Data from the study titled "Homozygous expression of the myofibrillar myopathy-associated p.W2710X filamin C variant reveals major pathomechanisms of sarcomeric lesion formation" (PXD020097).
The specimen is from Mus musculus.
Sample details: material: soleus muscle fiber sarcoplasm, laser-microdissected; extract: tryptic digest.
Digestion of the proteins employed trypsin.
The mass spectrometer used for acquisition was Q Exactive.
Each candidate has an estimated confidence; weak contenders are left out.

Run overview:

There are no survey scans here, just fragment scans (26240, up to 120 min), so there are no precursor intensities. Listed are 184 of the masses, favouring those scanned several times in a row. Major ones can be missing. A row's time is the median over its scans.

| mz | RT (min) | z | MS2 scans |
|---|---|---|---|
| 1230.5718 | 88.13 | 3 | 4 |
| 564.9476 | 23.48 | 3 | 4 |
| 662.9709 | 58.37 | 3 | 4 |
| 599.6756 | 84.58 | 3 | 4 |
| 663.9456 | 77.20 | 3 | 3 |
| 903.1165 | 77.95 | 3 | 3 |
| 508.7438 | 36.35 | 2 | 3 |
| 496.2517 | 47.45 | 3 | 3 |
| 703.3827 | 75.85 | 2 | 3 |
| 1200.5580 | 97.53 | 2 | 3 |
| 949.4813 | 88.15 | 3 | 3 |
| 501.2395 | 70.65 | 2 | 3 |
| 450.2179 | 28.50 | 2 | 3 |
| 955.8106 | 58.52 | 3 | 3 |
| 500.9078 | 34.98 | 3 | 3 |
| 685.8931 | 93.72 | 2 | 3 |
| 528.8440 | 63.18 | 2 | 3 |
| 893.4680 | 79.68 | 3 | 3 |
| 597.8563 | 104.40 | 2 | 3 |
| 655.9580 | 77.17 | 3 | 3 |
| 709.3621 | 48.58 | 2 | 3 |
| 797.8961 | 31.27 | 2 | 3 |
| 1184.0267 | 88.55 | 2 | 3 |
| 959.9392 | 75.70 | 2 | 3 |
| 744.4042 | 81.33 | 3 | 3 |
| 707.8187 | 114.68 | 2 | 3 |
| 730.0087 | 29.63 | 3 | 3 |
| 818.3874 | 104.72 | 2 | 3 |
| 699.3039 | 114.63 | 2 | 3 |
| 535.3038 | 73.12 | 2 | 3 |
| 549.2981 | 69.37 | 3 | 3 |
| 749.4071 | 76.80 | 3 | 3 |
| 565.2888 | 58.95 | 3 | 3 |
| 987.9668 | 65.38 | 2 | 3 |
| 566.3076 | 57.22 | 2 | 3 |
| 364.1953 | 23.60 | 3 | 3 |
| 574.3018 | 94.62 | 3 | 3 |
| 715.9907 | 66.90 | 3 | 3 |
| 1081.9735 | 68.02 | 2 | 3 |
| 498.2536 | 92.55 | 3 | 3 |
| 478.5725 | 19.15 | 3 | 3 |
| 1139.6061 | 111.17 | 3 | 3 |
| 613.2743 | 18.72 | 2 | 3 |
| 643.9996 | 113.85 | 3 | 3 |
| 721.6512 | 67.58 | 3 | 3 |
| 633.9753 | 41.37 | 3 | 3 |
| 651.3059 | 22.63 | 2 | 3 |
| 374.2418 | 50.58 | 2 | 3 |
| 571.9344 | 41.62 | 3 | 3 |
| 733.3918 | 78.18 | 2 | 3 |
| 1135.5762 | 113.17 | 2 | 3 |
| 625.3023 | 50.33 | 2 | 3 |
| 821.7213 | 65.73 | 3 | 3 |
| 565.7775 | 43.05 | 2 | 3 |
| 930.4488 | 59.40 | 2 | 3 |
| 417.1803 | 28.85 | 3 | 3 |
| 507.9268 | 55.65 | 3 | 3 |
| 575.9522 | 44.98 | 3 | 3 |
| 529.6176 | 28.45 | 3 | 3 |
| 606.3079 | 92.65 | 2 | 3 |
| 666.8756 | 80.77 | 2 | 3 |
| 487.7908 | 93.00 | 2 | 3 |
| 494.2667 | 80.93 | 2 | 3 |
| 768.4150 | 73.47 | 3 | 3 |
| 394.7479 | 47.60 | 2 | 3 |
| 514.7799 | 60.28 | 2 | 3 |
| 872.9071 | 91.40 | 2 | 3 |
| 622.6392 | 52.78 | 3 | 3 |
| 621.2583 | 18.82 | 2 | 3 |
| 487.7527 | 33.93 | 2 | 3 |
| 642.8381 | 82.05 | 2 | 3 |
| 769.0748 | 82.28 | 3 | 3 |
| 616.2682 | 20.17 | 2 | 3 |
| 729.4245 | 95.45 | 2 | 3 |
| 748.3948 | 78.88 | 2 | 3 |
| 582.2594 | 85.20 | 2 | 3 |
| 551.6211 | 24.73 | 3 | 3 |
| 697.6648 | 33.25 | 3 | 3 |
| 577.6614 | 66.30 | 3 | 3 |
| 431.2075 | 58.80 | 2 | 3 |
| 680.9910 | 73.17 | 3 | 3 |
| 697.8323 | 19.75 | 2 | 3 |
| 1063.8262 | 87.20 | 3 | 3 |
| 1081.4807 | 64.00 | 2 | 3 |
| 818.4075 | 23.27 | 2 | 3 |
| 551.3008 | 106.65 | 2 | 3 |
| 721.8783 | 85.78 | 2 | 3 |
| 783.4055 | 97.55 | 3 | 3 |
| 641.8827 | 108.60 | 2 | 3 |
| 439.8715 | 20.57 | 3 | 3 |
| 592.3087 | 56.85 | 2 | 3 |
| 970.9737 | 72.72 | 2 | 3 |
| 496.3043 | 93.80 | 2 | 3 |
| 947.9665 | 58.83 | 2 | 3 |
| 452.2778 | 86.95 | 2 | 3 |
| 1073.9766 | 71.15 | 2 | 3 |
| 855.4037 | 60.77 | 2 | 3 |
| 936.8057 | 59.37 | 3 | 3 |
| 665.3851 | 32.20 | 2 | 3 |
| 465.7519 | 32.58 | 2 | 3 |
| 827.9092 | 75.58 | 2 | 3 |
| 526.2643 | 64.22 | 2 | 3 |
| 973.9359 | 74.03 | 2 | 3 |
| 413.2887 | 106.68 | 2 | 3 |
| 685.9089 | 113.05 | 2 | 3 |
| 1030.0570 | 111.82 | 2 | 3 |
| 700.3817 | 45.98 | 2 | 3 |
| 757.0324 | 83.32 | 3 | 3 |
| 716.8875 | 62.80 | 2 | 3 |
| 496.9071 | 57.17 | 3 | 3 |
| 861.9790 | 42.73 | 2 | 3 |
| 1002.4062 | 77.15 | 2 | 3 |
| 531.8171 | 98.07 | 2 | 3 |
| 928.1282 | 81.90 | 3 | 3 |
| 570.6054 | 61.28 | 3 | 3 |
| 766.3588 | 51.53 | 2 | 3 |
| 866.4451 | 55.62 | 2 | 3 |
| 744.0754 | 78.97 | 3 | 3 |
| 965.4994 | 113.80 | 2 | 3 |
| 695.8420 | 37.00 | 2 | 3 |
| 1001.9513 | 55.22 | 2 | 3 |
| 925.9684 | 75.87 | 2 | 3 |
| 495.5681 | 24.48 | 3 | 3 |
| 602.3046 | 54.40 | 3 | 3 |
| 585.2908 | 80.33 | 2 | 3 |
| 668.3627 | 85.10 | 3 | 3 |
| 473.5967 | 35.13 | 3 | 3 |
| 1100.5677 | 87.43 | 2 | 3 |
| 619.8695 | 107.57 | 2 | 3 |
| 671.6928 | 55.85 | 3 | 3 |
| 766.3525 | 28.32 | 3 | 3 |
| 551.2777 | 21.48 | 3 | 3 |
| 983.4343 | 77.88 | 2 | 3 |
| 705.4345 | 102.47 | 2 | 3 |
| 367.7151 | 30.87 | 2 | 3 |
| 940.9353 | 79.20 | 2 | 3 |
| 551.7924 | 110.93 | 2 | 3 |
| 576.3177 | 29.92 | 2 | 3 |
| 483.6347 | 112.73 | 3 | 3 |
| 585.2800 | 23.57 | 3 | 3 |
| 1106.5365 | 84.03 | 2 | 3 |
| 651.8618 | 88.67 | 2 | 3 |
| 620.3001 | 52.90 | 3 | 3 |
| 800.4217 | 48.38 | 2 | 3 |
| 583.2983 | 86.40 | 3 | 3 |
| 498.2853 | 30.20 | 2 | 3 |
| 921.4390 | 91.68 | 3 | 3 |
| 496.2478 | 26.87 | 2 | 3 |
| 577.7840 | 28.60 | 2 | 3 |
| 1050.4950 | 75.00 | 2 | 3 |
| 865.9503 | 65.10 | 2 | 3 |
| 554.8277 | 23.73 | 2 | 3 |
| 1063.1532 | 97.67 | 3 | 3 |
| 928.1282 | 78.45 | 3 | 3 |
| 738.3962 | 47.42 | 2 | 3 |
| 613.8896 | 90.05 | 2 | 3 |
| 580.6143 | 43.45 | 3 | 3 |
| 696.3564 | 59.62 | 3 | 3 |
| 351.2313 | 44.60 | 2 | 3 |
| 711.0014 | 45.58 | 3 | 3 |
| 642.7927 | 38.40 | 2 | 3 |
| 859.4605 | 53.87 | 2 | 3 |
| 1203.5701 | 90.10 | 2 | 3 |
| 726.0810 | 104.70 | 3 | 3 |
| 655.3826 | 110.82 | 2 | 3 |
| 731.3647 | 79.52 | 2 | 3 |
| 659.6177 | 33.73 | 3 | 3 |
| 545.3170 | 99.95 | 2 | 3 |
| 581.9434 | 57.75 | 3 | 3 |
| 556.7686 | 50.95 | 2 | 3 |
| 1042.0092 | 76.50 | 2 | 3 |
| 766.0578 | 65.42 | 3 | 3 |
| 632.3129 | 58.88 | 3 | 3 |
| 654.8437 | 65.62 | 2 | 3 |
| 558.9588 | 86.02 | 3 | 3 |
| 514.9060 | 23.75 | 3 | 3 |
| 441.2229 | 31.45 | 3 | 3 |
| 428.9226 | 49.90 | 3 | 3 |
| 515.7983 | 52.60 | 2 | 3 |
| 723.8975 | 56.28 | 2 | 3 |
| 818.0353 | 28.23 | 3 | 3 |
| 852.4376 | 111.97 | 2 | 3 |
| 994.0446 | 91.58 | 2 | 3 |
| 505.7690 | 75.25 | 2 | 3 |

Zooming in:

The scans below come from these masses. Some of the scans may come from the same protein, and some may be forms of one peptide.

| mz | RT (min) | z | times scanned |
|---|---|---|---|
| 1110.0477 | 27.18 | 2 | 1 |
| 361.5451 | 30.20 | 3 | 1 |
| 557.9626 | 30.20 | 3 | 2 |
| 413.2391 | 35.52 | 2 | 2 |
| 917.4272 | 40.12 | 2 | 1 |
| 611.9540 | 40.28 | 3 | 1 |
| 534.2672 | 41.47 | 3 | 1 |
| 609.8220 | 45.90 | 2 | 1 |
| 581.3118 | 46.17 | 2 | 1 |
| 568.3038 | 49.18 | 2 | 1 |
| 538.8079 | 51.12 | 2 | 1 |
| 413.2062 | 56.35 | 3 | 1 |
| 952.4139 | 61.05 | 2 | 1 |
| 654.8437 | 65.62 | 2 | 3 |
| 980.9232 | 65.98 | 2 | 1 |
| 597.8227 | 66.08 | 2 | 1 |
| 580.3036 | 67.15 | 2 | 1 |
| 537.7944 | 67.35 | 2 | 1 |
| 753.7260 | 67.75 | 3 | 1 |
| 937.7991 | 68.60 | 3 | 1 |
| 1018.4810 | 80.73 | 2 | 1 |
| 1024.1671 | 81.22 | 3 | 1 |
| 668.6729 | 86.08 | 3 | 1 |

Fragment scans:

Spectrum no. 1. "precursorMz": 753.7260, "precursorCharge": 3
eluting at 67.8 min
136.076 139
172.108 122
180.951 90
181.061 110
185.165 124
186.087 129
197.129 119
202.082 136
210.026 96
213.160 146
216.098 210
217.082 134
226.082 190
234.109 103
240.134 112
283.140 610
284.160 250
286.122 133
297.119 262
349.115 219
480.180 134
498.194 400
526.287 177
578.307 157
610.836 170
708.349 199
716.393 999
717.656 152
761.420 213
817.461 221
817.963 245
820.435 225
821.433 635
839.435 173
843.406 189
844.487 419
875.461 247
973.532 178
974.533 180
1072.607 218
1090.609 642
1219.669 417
Labelled peaks: 716.393 is y7 | 844.487 is y8 +K | 973.532 is y9 +E | 1072.607 is y10 +V | 1219.669 is y11 +F | 817.461 is y15++ | 226.082 is b2 +(pyro)-QN | 297.119 is b3 +A | 498.194 is b5 +NS | 480.180 is b5-H2O | 817.963 is y15++ iso1 | 974.533 is y9 iso1
Ranked matches:
1. (pyro)-QNANSQLSTLFVEKPQTGSVK - strong
Protein: Myosin-binding protein C, slow-type (Mybpc1, Q6P6L5)

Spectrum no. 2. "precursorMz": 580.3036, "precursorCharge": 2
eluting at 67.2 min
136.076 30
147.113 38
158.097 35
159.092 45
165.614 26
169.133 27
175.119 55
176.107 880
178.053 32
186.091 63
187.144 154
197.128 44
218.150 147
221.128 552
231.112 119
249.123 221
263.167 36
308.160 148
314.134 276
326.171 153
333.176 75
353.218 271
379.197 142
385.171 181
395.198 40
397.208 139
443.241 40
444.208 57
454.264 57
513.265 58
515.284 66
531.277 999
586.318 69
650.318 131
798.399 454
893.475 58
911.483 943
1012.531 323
Labelled peaks: 147.113 is y1 +K | 218.150 is y2 +A | 333.176 is y3 +D | 531.277 is y5 +PT | 798.399 is y8 +N(-nh3)GL | 911.483 is y9 +I | 1012.531 is y10 +T | 249.123 is b2 +FT | 513.265 is y5-H2O | 893.475 is y9-H2O | 231.112 is b2-H2O | 221.128 is a2 | 314.134 is internal-PTD | 385.171 is internal-PTDA
Ranked matches:
1. FTIN(-nh3)GLPTDAK - moderate
Protein: Myosin-binding protein C, slow-type (Mybpc1, Q6P6L5), if the peptide is right

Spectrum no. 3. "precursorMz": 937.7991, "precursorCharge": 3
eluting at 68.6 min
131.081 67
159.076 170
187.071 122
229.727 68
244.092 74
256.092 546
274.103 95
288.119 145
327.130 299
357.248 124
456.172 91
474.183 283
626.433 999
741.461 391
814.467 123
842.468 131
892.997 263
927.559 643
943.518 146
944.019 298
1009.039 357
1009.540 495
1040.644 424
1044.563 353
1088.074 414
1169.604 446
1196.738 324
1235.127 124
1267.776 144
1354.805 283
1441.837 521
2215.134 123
Labelled peaks: 357.248 is y3 +PLK | 626.433 is y5 +LR | 741.461 is y6 +D | 927.559 is y8 +SV | 1040.644 is y9 +L | 1196.738 is y10 +K(fo) | 1267.776 is y11 +A | 1354.805 is y12 +S | 1441.837 is y13 +S | 842.468 is y16++ +GGQ | 892.997 is y17++ +T | 943.518 is y18++ +T | 1009.039 is y19++ +M | 1044.563 is y20++ +A | 1088.074 is y21++ +S | 1169.604 is y22++ +Y | 187.071 is b2 +AD | 274.103 is b3 +S | 474.183 is b5 +AE | 256.092 is b3-H2O | 327.130 is b4-H2O | 456.172 is b5-H2O | 159.076 is a2 | 288.119 is internal-SAE | 944.019 is y18++ iso1 | 1009.540 is y19++ iso1
Ranked matches:
1. ADSAEYSAMTTGGQSSAK(fo)LSVDLRPLK - strong
Protein: Myosin-binding protein C, slow-type (Mybpc1, Q6P6L5)

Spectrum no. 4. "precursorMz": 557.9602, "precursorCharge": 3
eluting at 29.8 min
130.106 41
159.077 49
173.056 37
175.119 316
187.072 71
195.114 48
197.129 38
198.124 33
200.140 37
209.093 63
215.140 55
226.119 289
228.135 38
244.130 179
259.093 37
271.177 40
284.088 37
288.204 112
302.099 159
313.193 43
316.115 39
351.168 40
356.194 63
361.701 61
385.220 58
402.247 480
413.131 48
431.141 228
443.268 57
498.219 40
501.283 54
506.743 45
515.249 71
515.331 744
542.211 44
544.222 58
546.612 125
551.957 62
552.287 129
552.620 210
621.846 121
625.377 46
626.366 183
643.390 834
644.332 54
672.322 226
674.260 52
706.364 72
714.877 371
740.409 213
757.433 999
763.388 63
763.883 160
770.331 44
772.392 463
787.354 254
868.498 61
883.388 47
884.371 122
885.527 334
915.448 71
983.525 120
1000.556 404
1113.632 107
Labelled peaks: 175.119 is y1 +R | 288.204 is y2 +I | 402.247 is y3 +N | 515.331 is y4 +I | 643.390 is y5 +Q | 757.433 is y6 +N | 885.527 is y7 +K | 443.268 is y7++ | 1000.556 is y8 +D | 1113.632 is y9 +I | 621.846 is y10++ +E | 714.877 is y12++ +GE | 772.392 is y13++ +D | 244.130 is b2 +KD | 672.322 is b6 | 787.354 is b7 +D | 915.448 is b8 +K | 515.249 is b9++ +N | 271.177 is y2-NH3 | 385.220 is y3-NH3 | 626.366 is y5-NH3 | 740.409 is y6-NH3 | 868.498 is y7-NH3 | 983.525 is y8-NH3 | 706.364 is y12-NH3++ | 763.388 is y13-H2O++ | 763.883 is y13-NH3++ | 226.119 is b2-H2O | 542.211 is b5-NH3 | 644.332 is a6 | 551.957 is precursor-H2O+++ | 552.287 is precursor-NH3+++ | 159.077 is internal-GE-CO | 173.056 is internal-DG | 187.072 is internal-GE | 200.140 is internal-IN-CO | 228.135 is internal-IN | 259.093 is internal-EE | 284.088 is internal-DGE-H2O | 302.099 is internal-DGE | 316.115 is internal-GEE | 356.194 is internal-NQI | 431.141 is internal-DGEE | 552.620 is precursor-NH3+++ iso1
Ranked matches:
1. KDGEEIDKNQINIR - very strong
Protein: Myosin-binding protein C, slow-type (Mybpc1, Q6P6L5)

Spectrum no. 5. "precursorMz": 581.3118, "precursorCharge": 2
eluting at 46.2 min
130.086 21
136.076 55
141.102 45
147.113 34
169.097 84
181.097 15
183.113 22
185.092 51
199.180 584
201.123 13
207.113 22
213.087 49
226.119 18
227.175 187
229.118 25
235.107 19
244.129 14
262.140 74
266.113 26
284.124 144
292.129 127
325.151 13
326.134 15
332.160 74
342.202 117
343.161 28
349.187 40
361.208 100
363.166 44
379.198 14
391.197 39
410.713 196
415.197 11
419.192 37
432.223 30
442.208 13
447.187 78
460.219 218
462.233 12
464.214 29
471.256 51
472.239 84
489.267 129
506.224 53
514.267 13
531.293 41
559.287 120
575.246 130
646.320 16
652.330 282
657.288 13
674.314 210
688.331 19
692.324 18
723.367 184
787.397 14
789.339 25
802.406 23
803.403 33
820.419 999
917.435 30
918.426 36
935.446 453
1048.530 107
Labelled peaks: 147.113 is y1 +K | 262.140 is y2 +D | 361.208 is y3 +V | 489.267 is y4 +Q | 652.330 is y5 +Y | 723.367 is y6 +A | 820.419 is y7 +P | 410.713 is y7++ | 935.446 is y8 +D | 1048.530 is y9 +L | 227.175 is b2 +IL | 342.202 is b3 +D | 130.086 is y1-NH3 | 244.129 is y2-H2O | 471.256 is y4-H2O | 472.239 is y4-NH3 | 802.406 is y7-H2O | 917.435 is y8-H2O | 918.426 is y8-NH3 | 199.180 is a2 | 141.102 is internal-PA-CO | 169.097 is internal-PA | 185.092 is internal-DP-CO | 201.123 is internal-LD-CO | 207.113 is internal-AY-CO | 213.087 is internal-DP | 229.118 is internal-LD | 235.107 is internal-AY | 284.124 is internal-DPA | 292.129 is internal-YQ | 332.160 is internal-PAY | 343.161 is internal-QVD | 363.166 is internal-AYQ | 391.197 is internal-YQV | 447.187 is internal-DPAY | 460.219 is internal-PAYQ | 462.233 is internal-AYQV | 506.224 is internal-YQVD | 559.287 is internal-PAYQV | 674.314 is internal-PAYQVD | 136.076 is imm. Y
Ranked matches:
1. ILDPAYQVDK - very strong
Protein: Myosin-binding protein C, slow-type (Mybpc1, Q6P6L5)

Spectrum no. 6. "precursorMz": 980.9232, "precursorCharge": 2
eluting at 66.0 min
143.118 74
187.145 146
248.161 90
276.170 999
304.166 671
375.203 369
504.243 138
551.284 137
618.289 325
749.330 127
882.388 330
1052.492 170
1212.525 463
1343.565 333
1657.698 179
Labelled peaks: 248.161 is y2 +TK | 551.284 is y5 +ATM | 882.388 is y8 +SED | 1052.492 is y10 +GL | 1212.525 is y11 +C(cam) | 1343.565 is y12 +M | 1657.698 is y15 +AEN | 304.166 is b2 +(cam)-VF | 375.203 is b3 +A | 504.243 is b4 +E | 618.289 is b5 +N | 749.330 is b6 +M | 276.170 is a2
Ranked matches:
1. (cam)-VFAENMC(cam)GLSEDATMTK - moderate
Protein: Myosin-binding protein C, slow-type (Mybpc1, Q6P6L5), if the peptide is right

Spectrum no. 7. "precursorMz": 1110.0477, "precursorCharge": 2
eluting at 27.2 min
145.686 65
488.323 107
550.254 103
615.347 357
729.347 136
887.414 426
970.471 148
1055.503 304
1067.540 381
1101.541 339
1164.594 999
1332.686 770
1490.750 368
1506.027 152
Labelled peaks: 615.347 is y5 | 1067.540 is y9 | 1164.594 is y10 +P | 1332.686 is y12 +PA | 1490.750 is y14 +SA | 729.347 is b6 | 887.414 is b8 +SA | 1055.503 is b10 +PA | 1101.541 is precursor-NH3++ | 550.254 is internal-PPPEE
Ranked matches:
1. KEENEVSAPAPPPEEPNKEK - strong
Protein: Myosin-binding protein C, slow-type (Mybpc1, Q6P6L5)

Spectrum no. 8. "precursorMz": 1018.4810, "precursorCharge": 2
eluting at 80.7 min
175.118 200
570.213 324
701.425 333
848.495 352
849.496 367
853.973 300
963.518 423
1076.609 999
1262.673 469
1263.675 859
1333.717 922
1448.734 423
Labelled peaks: 175.118 is y1 +R | 701.425 is y6 | 848.495 is y7 +F | 963.518 is y8 +D | 1076.609 is y9 +L | 1262.673 is y11 +GE | 1333.717 is y12 +A | 1448.734 is y13 +D | 570.213 is b6-H2O | 849.496 is y7 iso1
Ranked matches:
1. SGEGQEDAGELDFSGLLK(fo)R - very weak
Protein: Myosin-binding protein C, slow-type (Mybpc1, Q6P6L5), if the peptide is right

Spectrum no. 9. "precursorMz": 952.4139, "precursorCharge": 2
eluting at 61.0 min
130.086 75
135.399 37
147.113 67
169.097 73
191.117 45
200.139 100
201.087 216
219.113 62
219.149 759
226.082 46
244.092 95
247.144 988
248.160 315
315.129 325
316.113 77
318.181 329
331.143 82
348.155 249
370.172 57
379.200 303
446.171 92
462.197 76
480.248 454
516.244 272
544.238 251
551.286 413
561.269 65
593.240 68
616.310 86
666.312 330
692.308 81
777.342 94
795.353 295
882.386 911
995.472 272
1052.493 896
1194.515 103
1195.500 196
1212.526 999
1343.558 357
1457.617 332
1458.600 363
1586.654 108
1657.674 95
Labelled peaks: 147.113 is y1 +K | 248.160 is y2 +T | 379.200 is y3 +M | 480.248 is y4 +T | 551.286 is y5 +A | 666.312 is y6 +D | 795.353 is y7 +E | 882.386 is y8 +S | 995.472 is y9 +L | 1052.493 is y10 +G | 1212.526 is y11 +C(cam) | 1343.558 is y12 +M | 1457.617 is y13 +N | 1586.654 is y14 +E | 1657.674 is y15 +A | 247.144 is b2 +VF | 318.181 is b3 +A | 561.269 is b5 +EN | 692.308 is b6 +M | 130.086 is y1-NH3 | 777.342 is y7-H2O | 1194.515 is y11-H2O | 1195.500 is y11-NH3 | 544.238 is b5-NH3 | 219.149 is a2 | 191.117 is internal-FA-CO | 201.087 is internal-AE | 219.113 is internal-FA | 226.082 is internal-EN-H2O | 244.092 is internal-EN | 315.129 is internal-AEN | 316.113 is internal-EDA | 331.143 is internal-C(cam)GL | 348.155 is internal-FAE | 446.171 is internal-AENM | 462.197 is internal-FAEN
Ranked matches:
1. VFAENMC(cam)GLSEDATMTK - very strong
Protein: Myosin-binding protein C, slow-type (Mybpc1, Q6P6L5)

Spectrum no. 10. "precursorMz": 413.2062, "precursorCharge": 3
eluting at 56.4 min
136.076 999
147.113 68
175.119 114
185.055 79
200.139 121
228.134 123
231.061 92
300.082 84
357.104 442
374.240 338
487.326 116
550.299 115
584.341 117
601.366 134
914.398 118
Labelled peaks: 147.113 is y1 +K | 374.240 is y3 +NL | 487.326 is y4 +I | 601.366 is y5 +N | 231.061 is b2 +DD | 584.341 is y5-NH3 | 300.082 is b3-H2O | 357.104 is b4-H2O | 200.139 is internal-NI-CO | 228.134 is internal-NI | 136.076 is imm. Y
Ranked matches:
1. DDSGVYNINLK - very strong
Protein: Myosin-binding protein C, slow-type (Mybpc1, Q6P6L5)

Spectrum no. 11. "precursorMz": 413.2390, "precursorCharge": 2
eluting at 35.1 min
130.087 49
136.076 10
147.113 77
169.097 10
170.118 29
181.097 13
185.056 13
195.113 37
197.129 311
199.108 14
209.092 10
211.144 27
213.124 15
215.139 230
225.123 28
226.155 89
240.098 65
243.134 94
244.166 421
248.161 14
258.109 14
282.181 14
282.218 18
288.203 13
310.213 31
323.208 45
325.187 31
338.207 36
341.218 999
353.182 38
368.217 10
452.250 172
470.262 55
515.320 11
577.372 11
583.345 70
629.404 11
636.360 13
Labelled peaks: 147.113 is y1 +K | 244.166 is y2 +P | 341.218 is y3 +P | 470.262 is y4 +E | 583.345 is y5 +I | 243.134 is b2 +EI | 130.087 is y1-NH3 | 226.155 is y2-H2O | 323.208 is y3-H2O | 452.250 is y4-H2O | 225.123 is b2-H2O | 338.207 is b3-H2O | 215.139 is a2 | 195.113 is internal-PP
Ranked matches:
1. EIIEPPK - very strong
Protein: Myosin-binding protein C, slow-type (Mybpc1, Q6P6L5)

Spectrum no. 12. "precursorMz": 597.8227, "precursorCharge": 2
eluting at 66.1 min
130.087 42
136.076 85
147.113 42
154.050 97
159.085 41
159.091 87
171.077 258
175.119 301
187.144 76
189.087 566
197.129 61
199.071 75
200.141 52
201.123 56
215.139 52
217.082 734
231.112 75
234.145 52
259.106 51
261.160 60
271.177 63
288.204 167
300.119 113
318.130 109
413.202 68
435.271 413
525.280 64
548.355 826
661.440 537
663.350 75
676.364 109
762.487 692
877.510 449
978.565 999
Labelled peaks: 175.119 is y1 +R | 288.204 is y2 +I | 435.271 is y3 +F | 548.355 is y4 +I | 661.440 is y5 +I | 762.487 is y6 +T | 877.510 is y7 +D | 978.565 is y8 +T | 217.082 is b2 +SE | 318.130 is b3 +T | 271.177 is y2-NH3 | 199.071 is b2-H2O | 300.119 is b3-H2O | 189.087 is a2 | 187.144 is internal-TI-CO | 197.129 is internal-TI-H2O | 215.139 is internal-TI | 261.160 is internal-IF
Ranked matches:
1. SETDTIIFIR - very strong
Protein: Myosin-binding protein C, slow-type (Mybpc1, Q6P6L5)

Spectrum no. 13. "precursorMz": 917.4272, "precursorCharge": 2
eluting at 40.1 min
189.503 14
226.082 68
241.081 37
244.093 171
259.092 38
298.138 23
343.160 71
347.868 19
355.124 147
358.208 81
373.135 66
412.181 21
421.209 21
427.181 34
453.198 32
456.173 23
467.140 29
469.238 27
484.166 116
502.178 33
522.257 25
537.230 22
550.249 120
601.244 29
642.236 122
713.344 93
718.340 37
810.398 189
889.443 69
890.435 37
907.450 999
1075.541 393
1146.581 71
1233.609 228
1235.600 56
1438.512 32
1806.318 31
Labelled peaks: 358.208 is y3 +PNK | 713.344 is y6 +PEE | 810.398 is y7 +P | 907.450 is y8 +P | 1075.541 is y10 +PA | 1146.581 is y11 +A | 1233.609 is y12 +S | 259.092 is b2 +EE | 373.135 is b3 +N | 502.178 is b4 +E | 601.244 is b5 +V | 469.238 is y4-H2O | 889.443 is y8-H2O | 241.081 is b2-H2O | 355.124 is b3-H2O | 484.166 is b4-H2O | 226.082 is internal-EN-H2O | 244.093 is internal-EN | 343.160 is internal-NEV | 421.209 is internal-PPPE | 453.198 is internal-PPEE | 550.249 is internal-PPPEE
Ranked matches:
1. EENEVSAPAPPPEEPNK - very strong
Protein: Myosin-binding protein C, slow-type (Mybpc1, Q6P6L5)

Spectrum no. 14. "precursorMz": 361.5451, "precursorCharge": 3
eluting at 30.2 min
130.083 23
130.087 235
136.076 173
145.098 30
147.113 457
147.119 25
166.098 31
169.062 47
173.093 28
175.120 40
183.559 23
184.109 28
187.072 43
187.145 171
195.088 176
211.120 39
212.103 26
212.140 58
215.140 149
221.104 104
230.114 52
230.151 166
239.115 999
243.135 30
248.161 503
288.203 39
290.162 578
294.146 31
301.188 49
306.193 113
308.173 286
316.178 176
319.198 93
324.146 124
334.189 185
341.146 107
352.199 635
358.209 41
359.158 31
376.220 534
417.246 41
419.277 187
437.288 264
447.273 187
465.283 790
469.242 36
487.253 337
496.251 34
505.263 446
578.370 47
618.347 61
Labelled peaks: 147.113 is y1 +K | 248.161 is y2 +T | 319.198 is y3 +A | 376.220 is y4 +G | 505.263 is y5 +E | 618.347 is y6 +I | 239.115 is b2 +HT | 352.199 is b3 +L | 465.283 is b4 +I | 578.370 is b5 +I | 130.087 is y1-NH3 | 230.151 is y2-H2O | 301.188 is y3-H2O | 358.209 is y4-H2O | 487.253 is y5-H2O | 221.104 is b2-H2O | 334.189 is b3-H2O | 447.273 is b4-H2O | 211.120 is a2 | 437.288 is a4 | 145.098 is internal-AT-CO | 169.062 is internal-EG-H2O | 173.093 is internal-AT | 187.072 is internal-EG | 187.145 is internal-TL-CO | 212.103 is internal-GAT-H2O | 215.140 is internal-TL | 230.114 is internal-GAT | 243.135 is internal-IE | 359.158 is internal-EGAT
Ranked matches:
1. HTLIIEGATK - very strong
Protein: Myosin-binding protein C, slow-type (Mybpc1, Q6P6L5)

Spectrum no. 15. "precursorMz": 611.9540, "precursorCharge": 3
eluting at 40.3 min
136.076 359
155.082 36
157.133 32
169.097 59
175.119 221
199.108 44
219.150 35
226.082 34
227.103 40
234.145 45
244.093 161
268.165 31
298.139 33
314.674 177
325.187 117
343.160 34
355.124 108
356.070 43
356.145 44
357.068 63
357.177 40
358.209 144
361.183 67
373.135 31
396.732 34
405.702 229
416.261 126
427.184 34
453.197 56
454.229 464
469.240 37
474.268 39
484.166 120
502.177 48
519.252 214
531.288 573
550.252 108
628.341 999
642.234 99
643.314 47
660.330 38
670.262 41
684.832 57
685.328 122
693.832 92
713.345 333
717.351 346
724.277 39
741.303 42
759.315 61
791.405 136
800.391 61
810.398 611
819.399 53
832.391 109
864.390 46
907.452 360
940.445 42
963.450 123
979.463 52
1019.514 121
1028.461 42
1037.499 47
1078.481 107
The same neutral mass as scan 13, in a different charge state and at about the same time. Shared peaks include scan 13's b3, b4, y3, y6, y7 and y8.
Labelled peaks: 358.209 is y3 +PNK | 713.345 is y6 +PEE | 357.177 is y6++ | 810.398 is y7 +P | 405.702 is y7++ | 907.452 is y8 +P | 454.229 is y8++ | 373.135 is b3 +EEN | 502.177 is b4 +E | 759.315 is b7 +VSA | 469.240 is y4-H2O | 355.124 is b3-H2O | 484.166 is b4-H2O | 670.262 is b6-H2O | 741.303 is b7-H2O | 343.160 is internal-NEV | 356.145 is internal-PEE | 453.197 is internal-PPEE | 550.252 is internal-PPPEE
Ranked matches:
1. EENEVSAPAPPPEEPNK - strong
Protein: Myosin-binding protein C, slow-type (Mybpc1, Q6P6L5)

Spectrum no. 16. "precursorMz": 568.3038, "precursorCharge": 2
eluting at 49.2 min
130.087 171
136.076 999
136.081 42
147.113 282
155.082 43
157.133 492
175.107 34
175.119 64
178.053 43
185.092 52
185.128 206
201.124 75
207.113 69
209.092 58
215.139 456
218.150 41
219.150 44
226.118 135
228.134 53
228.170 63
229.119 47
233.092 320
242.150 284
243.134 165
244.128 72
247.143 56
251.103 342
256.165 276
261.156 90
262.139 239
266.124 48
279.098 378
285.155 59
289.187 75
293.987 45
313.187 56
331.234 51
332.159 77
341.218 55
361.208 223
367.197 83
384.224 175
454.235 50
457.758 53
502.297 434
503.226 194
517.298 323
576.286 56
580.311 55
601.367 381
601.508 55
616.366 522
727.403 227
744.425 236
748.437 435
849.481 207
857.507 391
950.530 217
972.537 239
Labelled peaks: 147.113 is y1 +K | 262.139 is y2 +D | 361.208 is y3 +V | 517.298 is y4 +K(fo) | 616.366 is y5 +V | 744.425 is y6 +Q | 857.507 is y7 +L | 972.537 is y8 +D | 279.098 is b2 +YD | 130.087 is y1-NH3 | 244.128 is y2-H2O | 727.403 is y6-NH3 | 251.103 is a2 | 201.124 is internal-DL-CO | 228.134 is internal-QV | 228.170 is internal-VK(fo)-CO | 229.119 is internal-DL | 242.150 is internal-LQ | 256.165 is internal-VK(fo) | 341.218 is internal-LQV | 384.224 is internal-QVK(fo) | 136.076 is imm. Y
Ranked matches:
1. YDLQVK(fo)VDK - strong
Protein: Myosin-binding protein C, slow-type (Mybpc1, Q6P6L5)

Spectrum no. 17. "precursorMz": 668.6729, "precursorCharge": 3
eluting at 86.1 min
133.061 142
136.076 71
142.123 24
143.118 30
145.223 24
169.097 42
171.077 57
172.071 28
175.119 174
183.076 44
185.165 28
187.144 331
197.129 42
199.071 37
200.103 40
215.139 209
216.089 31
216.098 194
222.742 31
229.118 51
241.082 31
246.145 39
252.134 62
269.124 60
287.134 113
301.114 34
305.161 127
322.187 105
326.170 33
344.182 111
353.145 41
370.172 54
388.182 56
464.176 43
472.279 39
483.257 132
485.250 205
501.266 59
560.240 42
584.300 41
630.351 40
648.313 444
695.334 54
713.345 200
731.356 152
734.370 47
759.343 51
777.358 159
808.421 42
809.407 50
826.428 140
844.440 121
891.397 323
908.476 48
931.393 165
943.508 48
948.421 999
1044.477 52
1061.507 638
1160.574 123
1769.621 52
Labelled peaks: 175.119 is y1 +R | 322.187 is y2 +F | 485.250 is y3 +Y | 648.313 is y4 +Y | 777.358 is y5 +E | 891.397 is y6 +N | 948.421 is y7 +G | 1061.507 is y8 +I | 1160.574 is y9 +V | 216.098 is b2 +TN | 287.134 is b3 +A | 388.182 is b4 +T | 501.266 is b5 +I | 731.356 is b7 +TE | 844.440 is b8 +L | 943.508 is b9 +V | 305.161 is y2-NH3 | 759.343 is y5-H2O | 931.393 is y7-NH3 | 1044.477 is y8-NH3 | 199.071 is b2-NH3 | 269.124 is b3-H2O | 370.172 is b4-H2O | 483.257 is b5-H2O | 584.300 is b6-H2O | 713.345 is b7-H2O | 826.428 is b8-H2O | 172.071 is internal-GN | 187.144 is internal-TI-CO | 197.129 is internal-TI-H2O | 215.139 is internal-TI | 301.114 is internal-GNE | 326.170 is internal-ITE-H2O | 344.182 is internal-ITE | 464.176 is internal-GNEY | 136.076 is imm. Y
Ranked matches:
1. TNATITELVIGNEYYFR - very strong
Protein: Myosin-binding protein C, slow-type (Mybpc1, Q6P6L5)

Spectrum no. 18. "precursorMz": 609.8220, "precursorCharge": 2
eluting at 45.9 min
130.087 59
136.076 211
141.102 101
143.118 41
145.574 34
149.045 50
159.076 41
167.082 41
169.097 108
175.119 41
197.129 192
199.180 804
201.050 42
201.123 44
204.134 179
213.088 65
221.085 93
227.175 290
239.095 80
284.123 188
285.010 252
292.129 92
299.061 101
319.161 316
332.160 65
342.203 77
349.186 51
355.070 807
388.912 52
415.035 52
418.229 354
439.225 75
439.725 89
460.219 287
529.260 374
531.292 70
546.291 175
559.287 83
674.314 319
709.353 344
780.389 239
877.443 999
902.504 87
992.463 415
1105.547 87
Labelled peaks: 204.134 is y1 +K(cam) | 319.161 is y2 +D | 418.229 is y3 +V | 546.291 is y4 +Q | 709.353 is y5 +Y | 780.389 is y6 +A | 877.443 is y7 +P | 439.225 is y7++ | 992.463 is y8 +D | 1105.547 is y9 +L | 227.175 is b2 +IL | 342.203 is b3 +D | 529.260 is y4-NH3 | 199.180 is a2 | 141.102 is internal-PA-CO | 169.097 is internal-PA | 213.088 is internal-DP | 284.123 is internal-DPA | 292.129 is internal-YQ | 332.160 is internal-PAY | 460.219 is internal-PAYQ | 559.287 is internal-PAYQV | 674.314 is internal-PAYQVD | 136.076 is imm. Y
Ranked matches:
1. ILDPAYQVDK(cam) - weak
2. ILDPAYQVD(cam)K - very weak
Protein: Myosin-binding protein C, slow-type (Mybpc1, Q6P6L5), if the peptide is right

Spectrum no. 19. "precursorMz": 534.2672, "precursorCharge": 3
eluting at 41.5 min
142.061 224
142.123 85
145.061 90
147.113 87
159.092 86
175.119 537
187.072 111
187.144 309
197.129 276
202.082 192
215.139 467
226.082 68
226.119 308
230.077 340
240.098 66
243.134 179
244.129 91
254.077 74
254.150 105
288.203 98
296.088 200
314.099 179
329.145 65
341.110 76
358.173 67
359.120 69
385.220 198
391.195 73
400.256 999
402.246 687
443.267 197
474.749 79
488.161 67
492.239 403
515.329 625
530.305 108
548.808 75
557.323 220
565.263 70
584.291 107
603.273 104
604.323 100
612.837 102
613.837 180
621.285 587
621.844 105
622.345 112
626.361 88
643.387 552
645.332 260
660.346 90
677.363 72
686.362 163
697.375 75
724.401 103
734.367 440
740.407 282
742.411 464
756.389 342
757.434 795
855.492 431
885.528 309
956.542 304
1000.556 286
Relative to scan 4, this peptide measures about 71.08 Da lighter. The peaks in common include that scan's y3, y4, y5, y6, y7, y7++, y8 and y10++.
Labelled peaks: 175.119 is y1 +R | 288.203 is y2 +I | 402.246 is y3 +N | 515.329 is y4 +I | 643.387 is y5 +Q | 757.434 is y6 +N | 885.528 is y7 +K | 443.267 is y7++ | 1000.556 is y8 +D | 557.323 is y9++ +I | 621.844 is y10++ +E | 686.362 is y11++ +E | 230.077 is b2 +(cam)-DG | 359.120 is b3 +E | 488.161 is b4 +E | 385.220 is y3-NH3 | 626.361 is y5-NH3 | 740.407 is y6-NH3 | 548.808 is y9-NH3++ | 612.837 is y10-H2O++ | 677.363 is y11-H2O++ | 341.110 is b3-H2O | 145.061 is a1 | 202.082 is a2 | 187.072 is internal-GE | 215.139 is internal-EI-CO | 243.134 is internal-EI | 244.129 is internal-DK | 358.173 is internal-DKN | 622.345 is y10++ iso1
Ranked matches:
1. (cam)-DGEEIDKNQINIR - moderate
Protein: Myosin-binding protein C, slow-type (Mybpc1, Q6P6L5), if the peptide is right

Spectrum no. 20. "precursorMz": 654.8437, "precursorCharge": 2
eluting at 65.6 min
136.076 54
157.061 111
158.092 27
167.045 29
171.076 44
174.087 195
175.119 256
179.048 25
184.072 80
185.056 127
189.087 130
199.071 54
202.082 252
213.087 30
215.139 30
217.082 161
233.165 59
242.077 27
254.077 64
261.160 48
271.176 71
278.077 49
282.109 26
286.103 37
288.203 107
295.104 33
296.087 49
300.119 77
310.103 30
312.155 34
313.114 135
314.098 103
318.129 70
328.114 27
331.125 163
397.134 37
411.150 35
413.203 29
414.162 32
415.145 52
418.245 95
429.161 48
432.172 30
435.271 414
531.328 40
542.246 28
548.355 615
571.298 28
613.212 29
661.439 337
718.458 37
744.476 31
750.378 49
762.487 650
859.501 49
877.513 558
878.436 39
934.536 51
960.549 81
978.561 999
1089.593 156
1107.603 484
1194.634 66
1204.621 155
Relative to scan 12, this peptide measures about 114.04 Da heavier. The peaks in common include that scan's y1, y2, y3, y4, y5, y6, y7 and y8. Shifted by that mass: scan 12's b2 to 331.125 (b3 here), b3 to 432.172 (b4 here).
Labelled peaks: 175.119 is y1 +R | 288.203 is y2 +I | 435.271 is y3 +F | 548.355 is y4 +I | 661.439 is y5 +I | 762.487 is y6 +T | 877.513 is y7 +D | 978.561 is y8 +T | 1107.603 is y9 +E | 1194.634 is y10 +S | 202.082 is b2 +NS | 331.125 is b3 +E | 432.172 is b4 +T | 158.092 is y1-NH3 | 271.176 is y2-NH3 | 418.245 is y3-NH3 | 531.328 is y4-NH3 | 744.476 is y6-H2O | 859.501 is y7-H2O | 960.549 is y8-H2O | 1089.593 is y9-H2O | 184.072 is b2-H2O | 185.056 is b2-NH3 | 313.114 is b3-H2O | 314.098 is b3-NH3 | 414.162 is b4-H2O | 415.145 is b4-NH3 | 174.087 is a2 | 189.087 is internal-SE-CO | 199.071 is internal-SE-H2O | 215.139 is internal-TI | 217.082 is internal-SE | 233.165 is internal-IF-CO | 261.160 is internal-IF | 300.119 is internal-SET-H2O | 318.129 is internal-SET
Ranked matches:
1. NSETDTIIFIR - very strong
Protein: Myosin-binding protein C, slow-type (Mybpc1, Q6P6L5)

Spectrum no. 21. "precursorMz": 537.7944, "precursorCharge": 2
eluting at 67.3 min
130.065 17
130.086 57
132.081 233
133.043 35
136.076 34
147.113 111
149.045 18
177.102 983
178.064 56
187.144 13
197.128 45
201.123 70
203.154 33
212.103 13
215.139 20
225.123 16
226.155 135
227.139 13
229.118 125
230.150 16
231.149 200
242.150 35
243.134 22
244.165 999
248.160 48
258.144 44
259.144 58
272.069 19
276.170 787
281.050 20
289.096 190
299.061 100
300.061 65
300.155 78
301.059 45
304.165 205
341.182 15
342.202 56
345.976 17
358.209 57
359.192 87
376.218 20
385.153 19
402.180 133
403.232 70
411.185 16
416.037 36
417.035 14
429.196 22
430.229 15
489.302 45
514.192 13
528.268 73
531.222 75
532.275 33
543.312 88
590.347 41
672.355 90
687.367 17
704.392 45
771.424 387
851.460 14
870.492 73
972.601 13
Labelled peaks: 147.113 is y1 +K | 244.165 is y2 +P | 359.192 is y3 +D | 430.229 is y4 +A | 543.312 is y5 +L | 672.355 is y6 +E | 771.424 is y7 +V | 870.492 is y8 +V | 304.165 is b2 +(cam)-FV | 403.232 is b3 +V | 532.275 is b4 +E | 130.086 is y1-NH3 | 226.155 is y2-H2O | 227.139 is y2-NH3 | 341.182 is y3-H2O | 177.102 is a1 | 276.170 is a2 | 201.123 is internal-VE-CO | 215.139 is internal-EL-CO | 225.123 is internal-EL-H2O | 229.118 is internal-VE | 243.134 is internal-EL | 300.155 is internal-LAD | 342.202 is internal-VEL | 429.196 is internal-ELAD
Ranked matches:
1. (cam)-FVVELADPK - strong
Protein: Myosin-binding protein C, slow-type (Mybpc1, Q6P6L5)

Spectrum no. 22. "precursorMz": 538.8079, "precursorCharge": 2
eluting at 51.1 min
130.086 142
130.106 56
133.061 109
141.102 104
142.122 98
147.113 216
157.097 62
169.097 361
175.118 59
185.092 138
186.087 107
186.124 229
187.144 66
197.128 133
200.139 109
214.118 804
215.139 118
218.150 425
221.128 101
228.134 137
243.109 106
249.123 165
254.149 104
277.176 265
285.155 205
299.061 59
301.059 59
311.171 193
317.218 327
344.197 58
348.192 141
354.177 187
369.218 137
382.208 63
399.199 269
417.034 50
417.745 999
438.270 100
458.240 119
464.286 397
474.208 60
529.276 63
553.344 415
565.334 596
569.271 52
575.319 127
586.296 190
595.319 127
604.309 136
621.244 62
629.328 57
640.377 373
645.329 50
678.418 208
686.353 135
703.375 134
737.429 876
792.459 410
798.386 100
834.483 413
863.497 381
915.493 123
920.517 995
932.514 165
Labelled peaks: 147.113 is y1 +K | 218.150 is y2 +A | 317.218 is y3 +V | 464.286 is y4 +F | 565.334 is y5 +T | 678.418 is y6 +I | 792.459 is y7 +N | 863.497 is y8 +A | 920.517 is y9 +G | 157.097 is b1 +(cam)-V | 214.118 is b2 +G | 285.155 is b3 +A | 399.199 is b4 +N | 130.086 is y1-NH3 | 200.139 is y2-H2O | 595.319 is b6-H2O | 186.124 is a2 | 186.087 is internal-AN | 187.144 is internal-IT-CO | 197.128 is internal-IT-H2O | 215.139 is internal-IT | 221.128 is internal-TF-CO | 228.134 is internal-NI | 243.109 is internal-GAN | 249.123 is internal-TF | 348.192 is internal-TFV
Ranked matches:
1. (cam)-VGANITFVAK - strong
Protein: Myosin-binding protein C, slow-type (Mybpc1, Q6P6L5)

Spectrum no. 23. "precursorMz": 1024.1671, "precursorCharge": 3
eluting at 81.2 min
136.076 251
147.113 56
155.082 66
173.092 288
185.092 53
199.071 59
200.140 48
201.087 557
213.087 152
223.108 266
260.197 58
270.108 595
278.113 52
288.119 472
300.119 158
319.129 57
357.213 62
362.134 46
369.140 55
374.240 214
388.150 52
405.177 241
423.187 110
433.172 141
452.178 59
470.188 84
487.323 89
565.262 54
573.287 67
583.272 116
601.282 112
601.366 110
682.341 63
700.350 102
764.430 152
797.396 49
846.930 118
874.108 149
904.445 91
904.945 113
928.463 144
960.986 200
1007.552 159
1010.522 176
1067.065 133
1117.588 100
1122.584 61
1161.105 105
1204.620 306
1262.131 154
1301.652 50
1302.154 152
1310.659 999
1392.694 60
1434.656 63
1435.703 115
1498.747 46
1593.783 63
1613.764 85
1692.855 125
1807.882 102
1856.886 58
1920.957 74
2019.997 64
Compared with scan 10, this peptide measures about 1832.88 Da heavier. The peaks in common include scan 10's y1, y3, y4 and y5.
Labelled peaks: 147.113 is y1 +K | 260.197 is y2 +L | 374.240 is y3 +N | 487.323 is y4 +I | 601.366 is y5 +N | 764.430 is y6 +Y | 1007.552 is y9 +SGV | 1122.584 is y10 +D | 1593.783 is y14 | 797.396 is y14++ | 1692.855 is y15 +V | 846.930 is y15++ | 1807.882 is y16 +D | 904.445 is y16++ | 1920.957 is y17 +I | 960.986 is y17++ | 1010.522 is y18++ +V | 1067.065 is y19++ +L | 1117.588 is y20++ +T | 1161.105 is y21++ +S | 1204.620 is y22++ +S | 1262.131 is y23++ +D | 1310.659 is y24++ +P | 928.463 is y25+++ +Y | 1435.703 is y26++ +S | 201.087 is b2 +AE | 288.119 is b3 +S | 357.213 is y3-NH3 | 1301.652 is y24-H2O++ | 1302.154 is y24-NH3++ | 270.108 is b3-H2O | 433.172 is b4-H2O | 173.092 is a2 | 185.092 is internal-PD-CO | 213.087 is internal-PD | 278.113 is internal-YN | 300.119 is internal-PDS | 601.282 is internal-PDSSTL | 136.076 is imm. Y | 904.945 is y16++ iso1
Ranked matches:
1. AESYPDSSTLVIDVAERDDSGVYNINLK - very strong
Protein: Myosin-binding protein C, slow-type (Mybpc1, Q6P6L5)

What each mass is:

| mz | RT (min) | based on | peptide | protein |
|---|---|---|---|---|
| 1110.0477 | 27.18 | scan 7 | KEENEVSAPAPPPEEPNKEK | Mybpc1 |
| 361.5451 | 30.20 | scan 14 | HTLIIEGATK | Mybpc1 |
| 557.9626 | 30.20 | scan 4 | KDGEEIDKNQINIR | Mybpc1 |
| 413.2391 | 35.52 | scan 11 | EIIEPPK | Mybpc1 |
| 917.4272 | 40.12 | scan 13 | EENEVSAPAPPPEEPNK | Mybpc1 |
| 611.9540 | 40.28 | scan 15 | EENEVSAPAPPPEEPNK | Mybpc1 |
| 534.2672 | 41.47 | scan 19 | (cam)-DGEEIDKNQINIR (uncertain) | Mybpc1, if the peptide is right |
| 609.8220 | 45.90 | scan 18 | ILDPAYQVDK(cam) (only a guess) | Mybpc1, if the peptide is right |
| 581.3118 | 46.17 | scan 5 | ILDPAYQVDK | Mybpc1 |
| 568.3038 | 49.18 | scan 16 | YDLQVK(fo)VDK | Mybpc1 |
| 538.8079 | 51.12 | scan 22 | (cam)-VGANITFVAK | Mybpc1 |
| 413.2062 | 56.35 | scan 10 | DDSGVYNINLK | Mybpc1 |
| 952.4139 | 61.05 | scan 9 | VFAENMC(cam)GLSEDATMTK | Mybpc1 |
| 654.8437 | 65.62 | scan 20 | NSETDTIIFIR | Mybpc1 |
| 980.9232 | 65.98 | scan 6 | (cam)-VFAENMC(cam)GLSEDATMTK (uncertain) | Mybpc1, if the peptide is right |
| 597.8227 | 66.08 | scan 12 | SETDTIIFIR | Mybpc1 |
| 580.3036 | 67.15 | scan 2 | FTIN(-nh3)GLPTDAK (uncertain) | Mybpc1, if the peptide is right |
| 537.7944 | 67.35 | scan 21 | (cam)-FVVELADPK | Mybpc1 |
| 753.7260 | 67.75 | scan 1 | (pyro)-QNANSQLSTLFVEKPQTGSVK | Mybpc1 |
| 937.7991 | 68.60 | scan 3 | ADSAEYSAMTTGGQSSAK(fo)LSVDLRPLK | Mybpc1 |
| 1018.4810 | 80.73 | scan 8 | SGEGQEDAGELDFSGLLK(fo)R (only a guess) | Mybpc1, if the peptide is right |
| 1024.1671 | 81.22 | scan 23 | AESYPDSSTLVIDVAERDDSGVYNINLK | Mybpc1 |
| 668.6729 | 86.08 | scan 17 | TNATITELVIGNEYYFR | Mybpc1 |

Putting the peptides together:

- Scans 1, 3, 4, 5, 7, 9, 10, 11, 12, 13, 14, 15, 16, 17, 20, 21, 22 and 23: 17 peptides of Myosin-binding protein C, slow-type (Mybpc1, Q6P6L5). These scans cover residues 7-26, 51-81, 258-267, 273-281, 399-435, 576-603, 815-821, 858-882, 892-900 and 971-1004 of its 1124 residues. Scans 2, 6, 8, 18 and 19 may belong here too.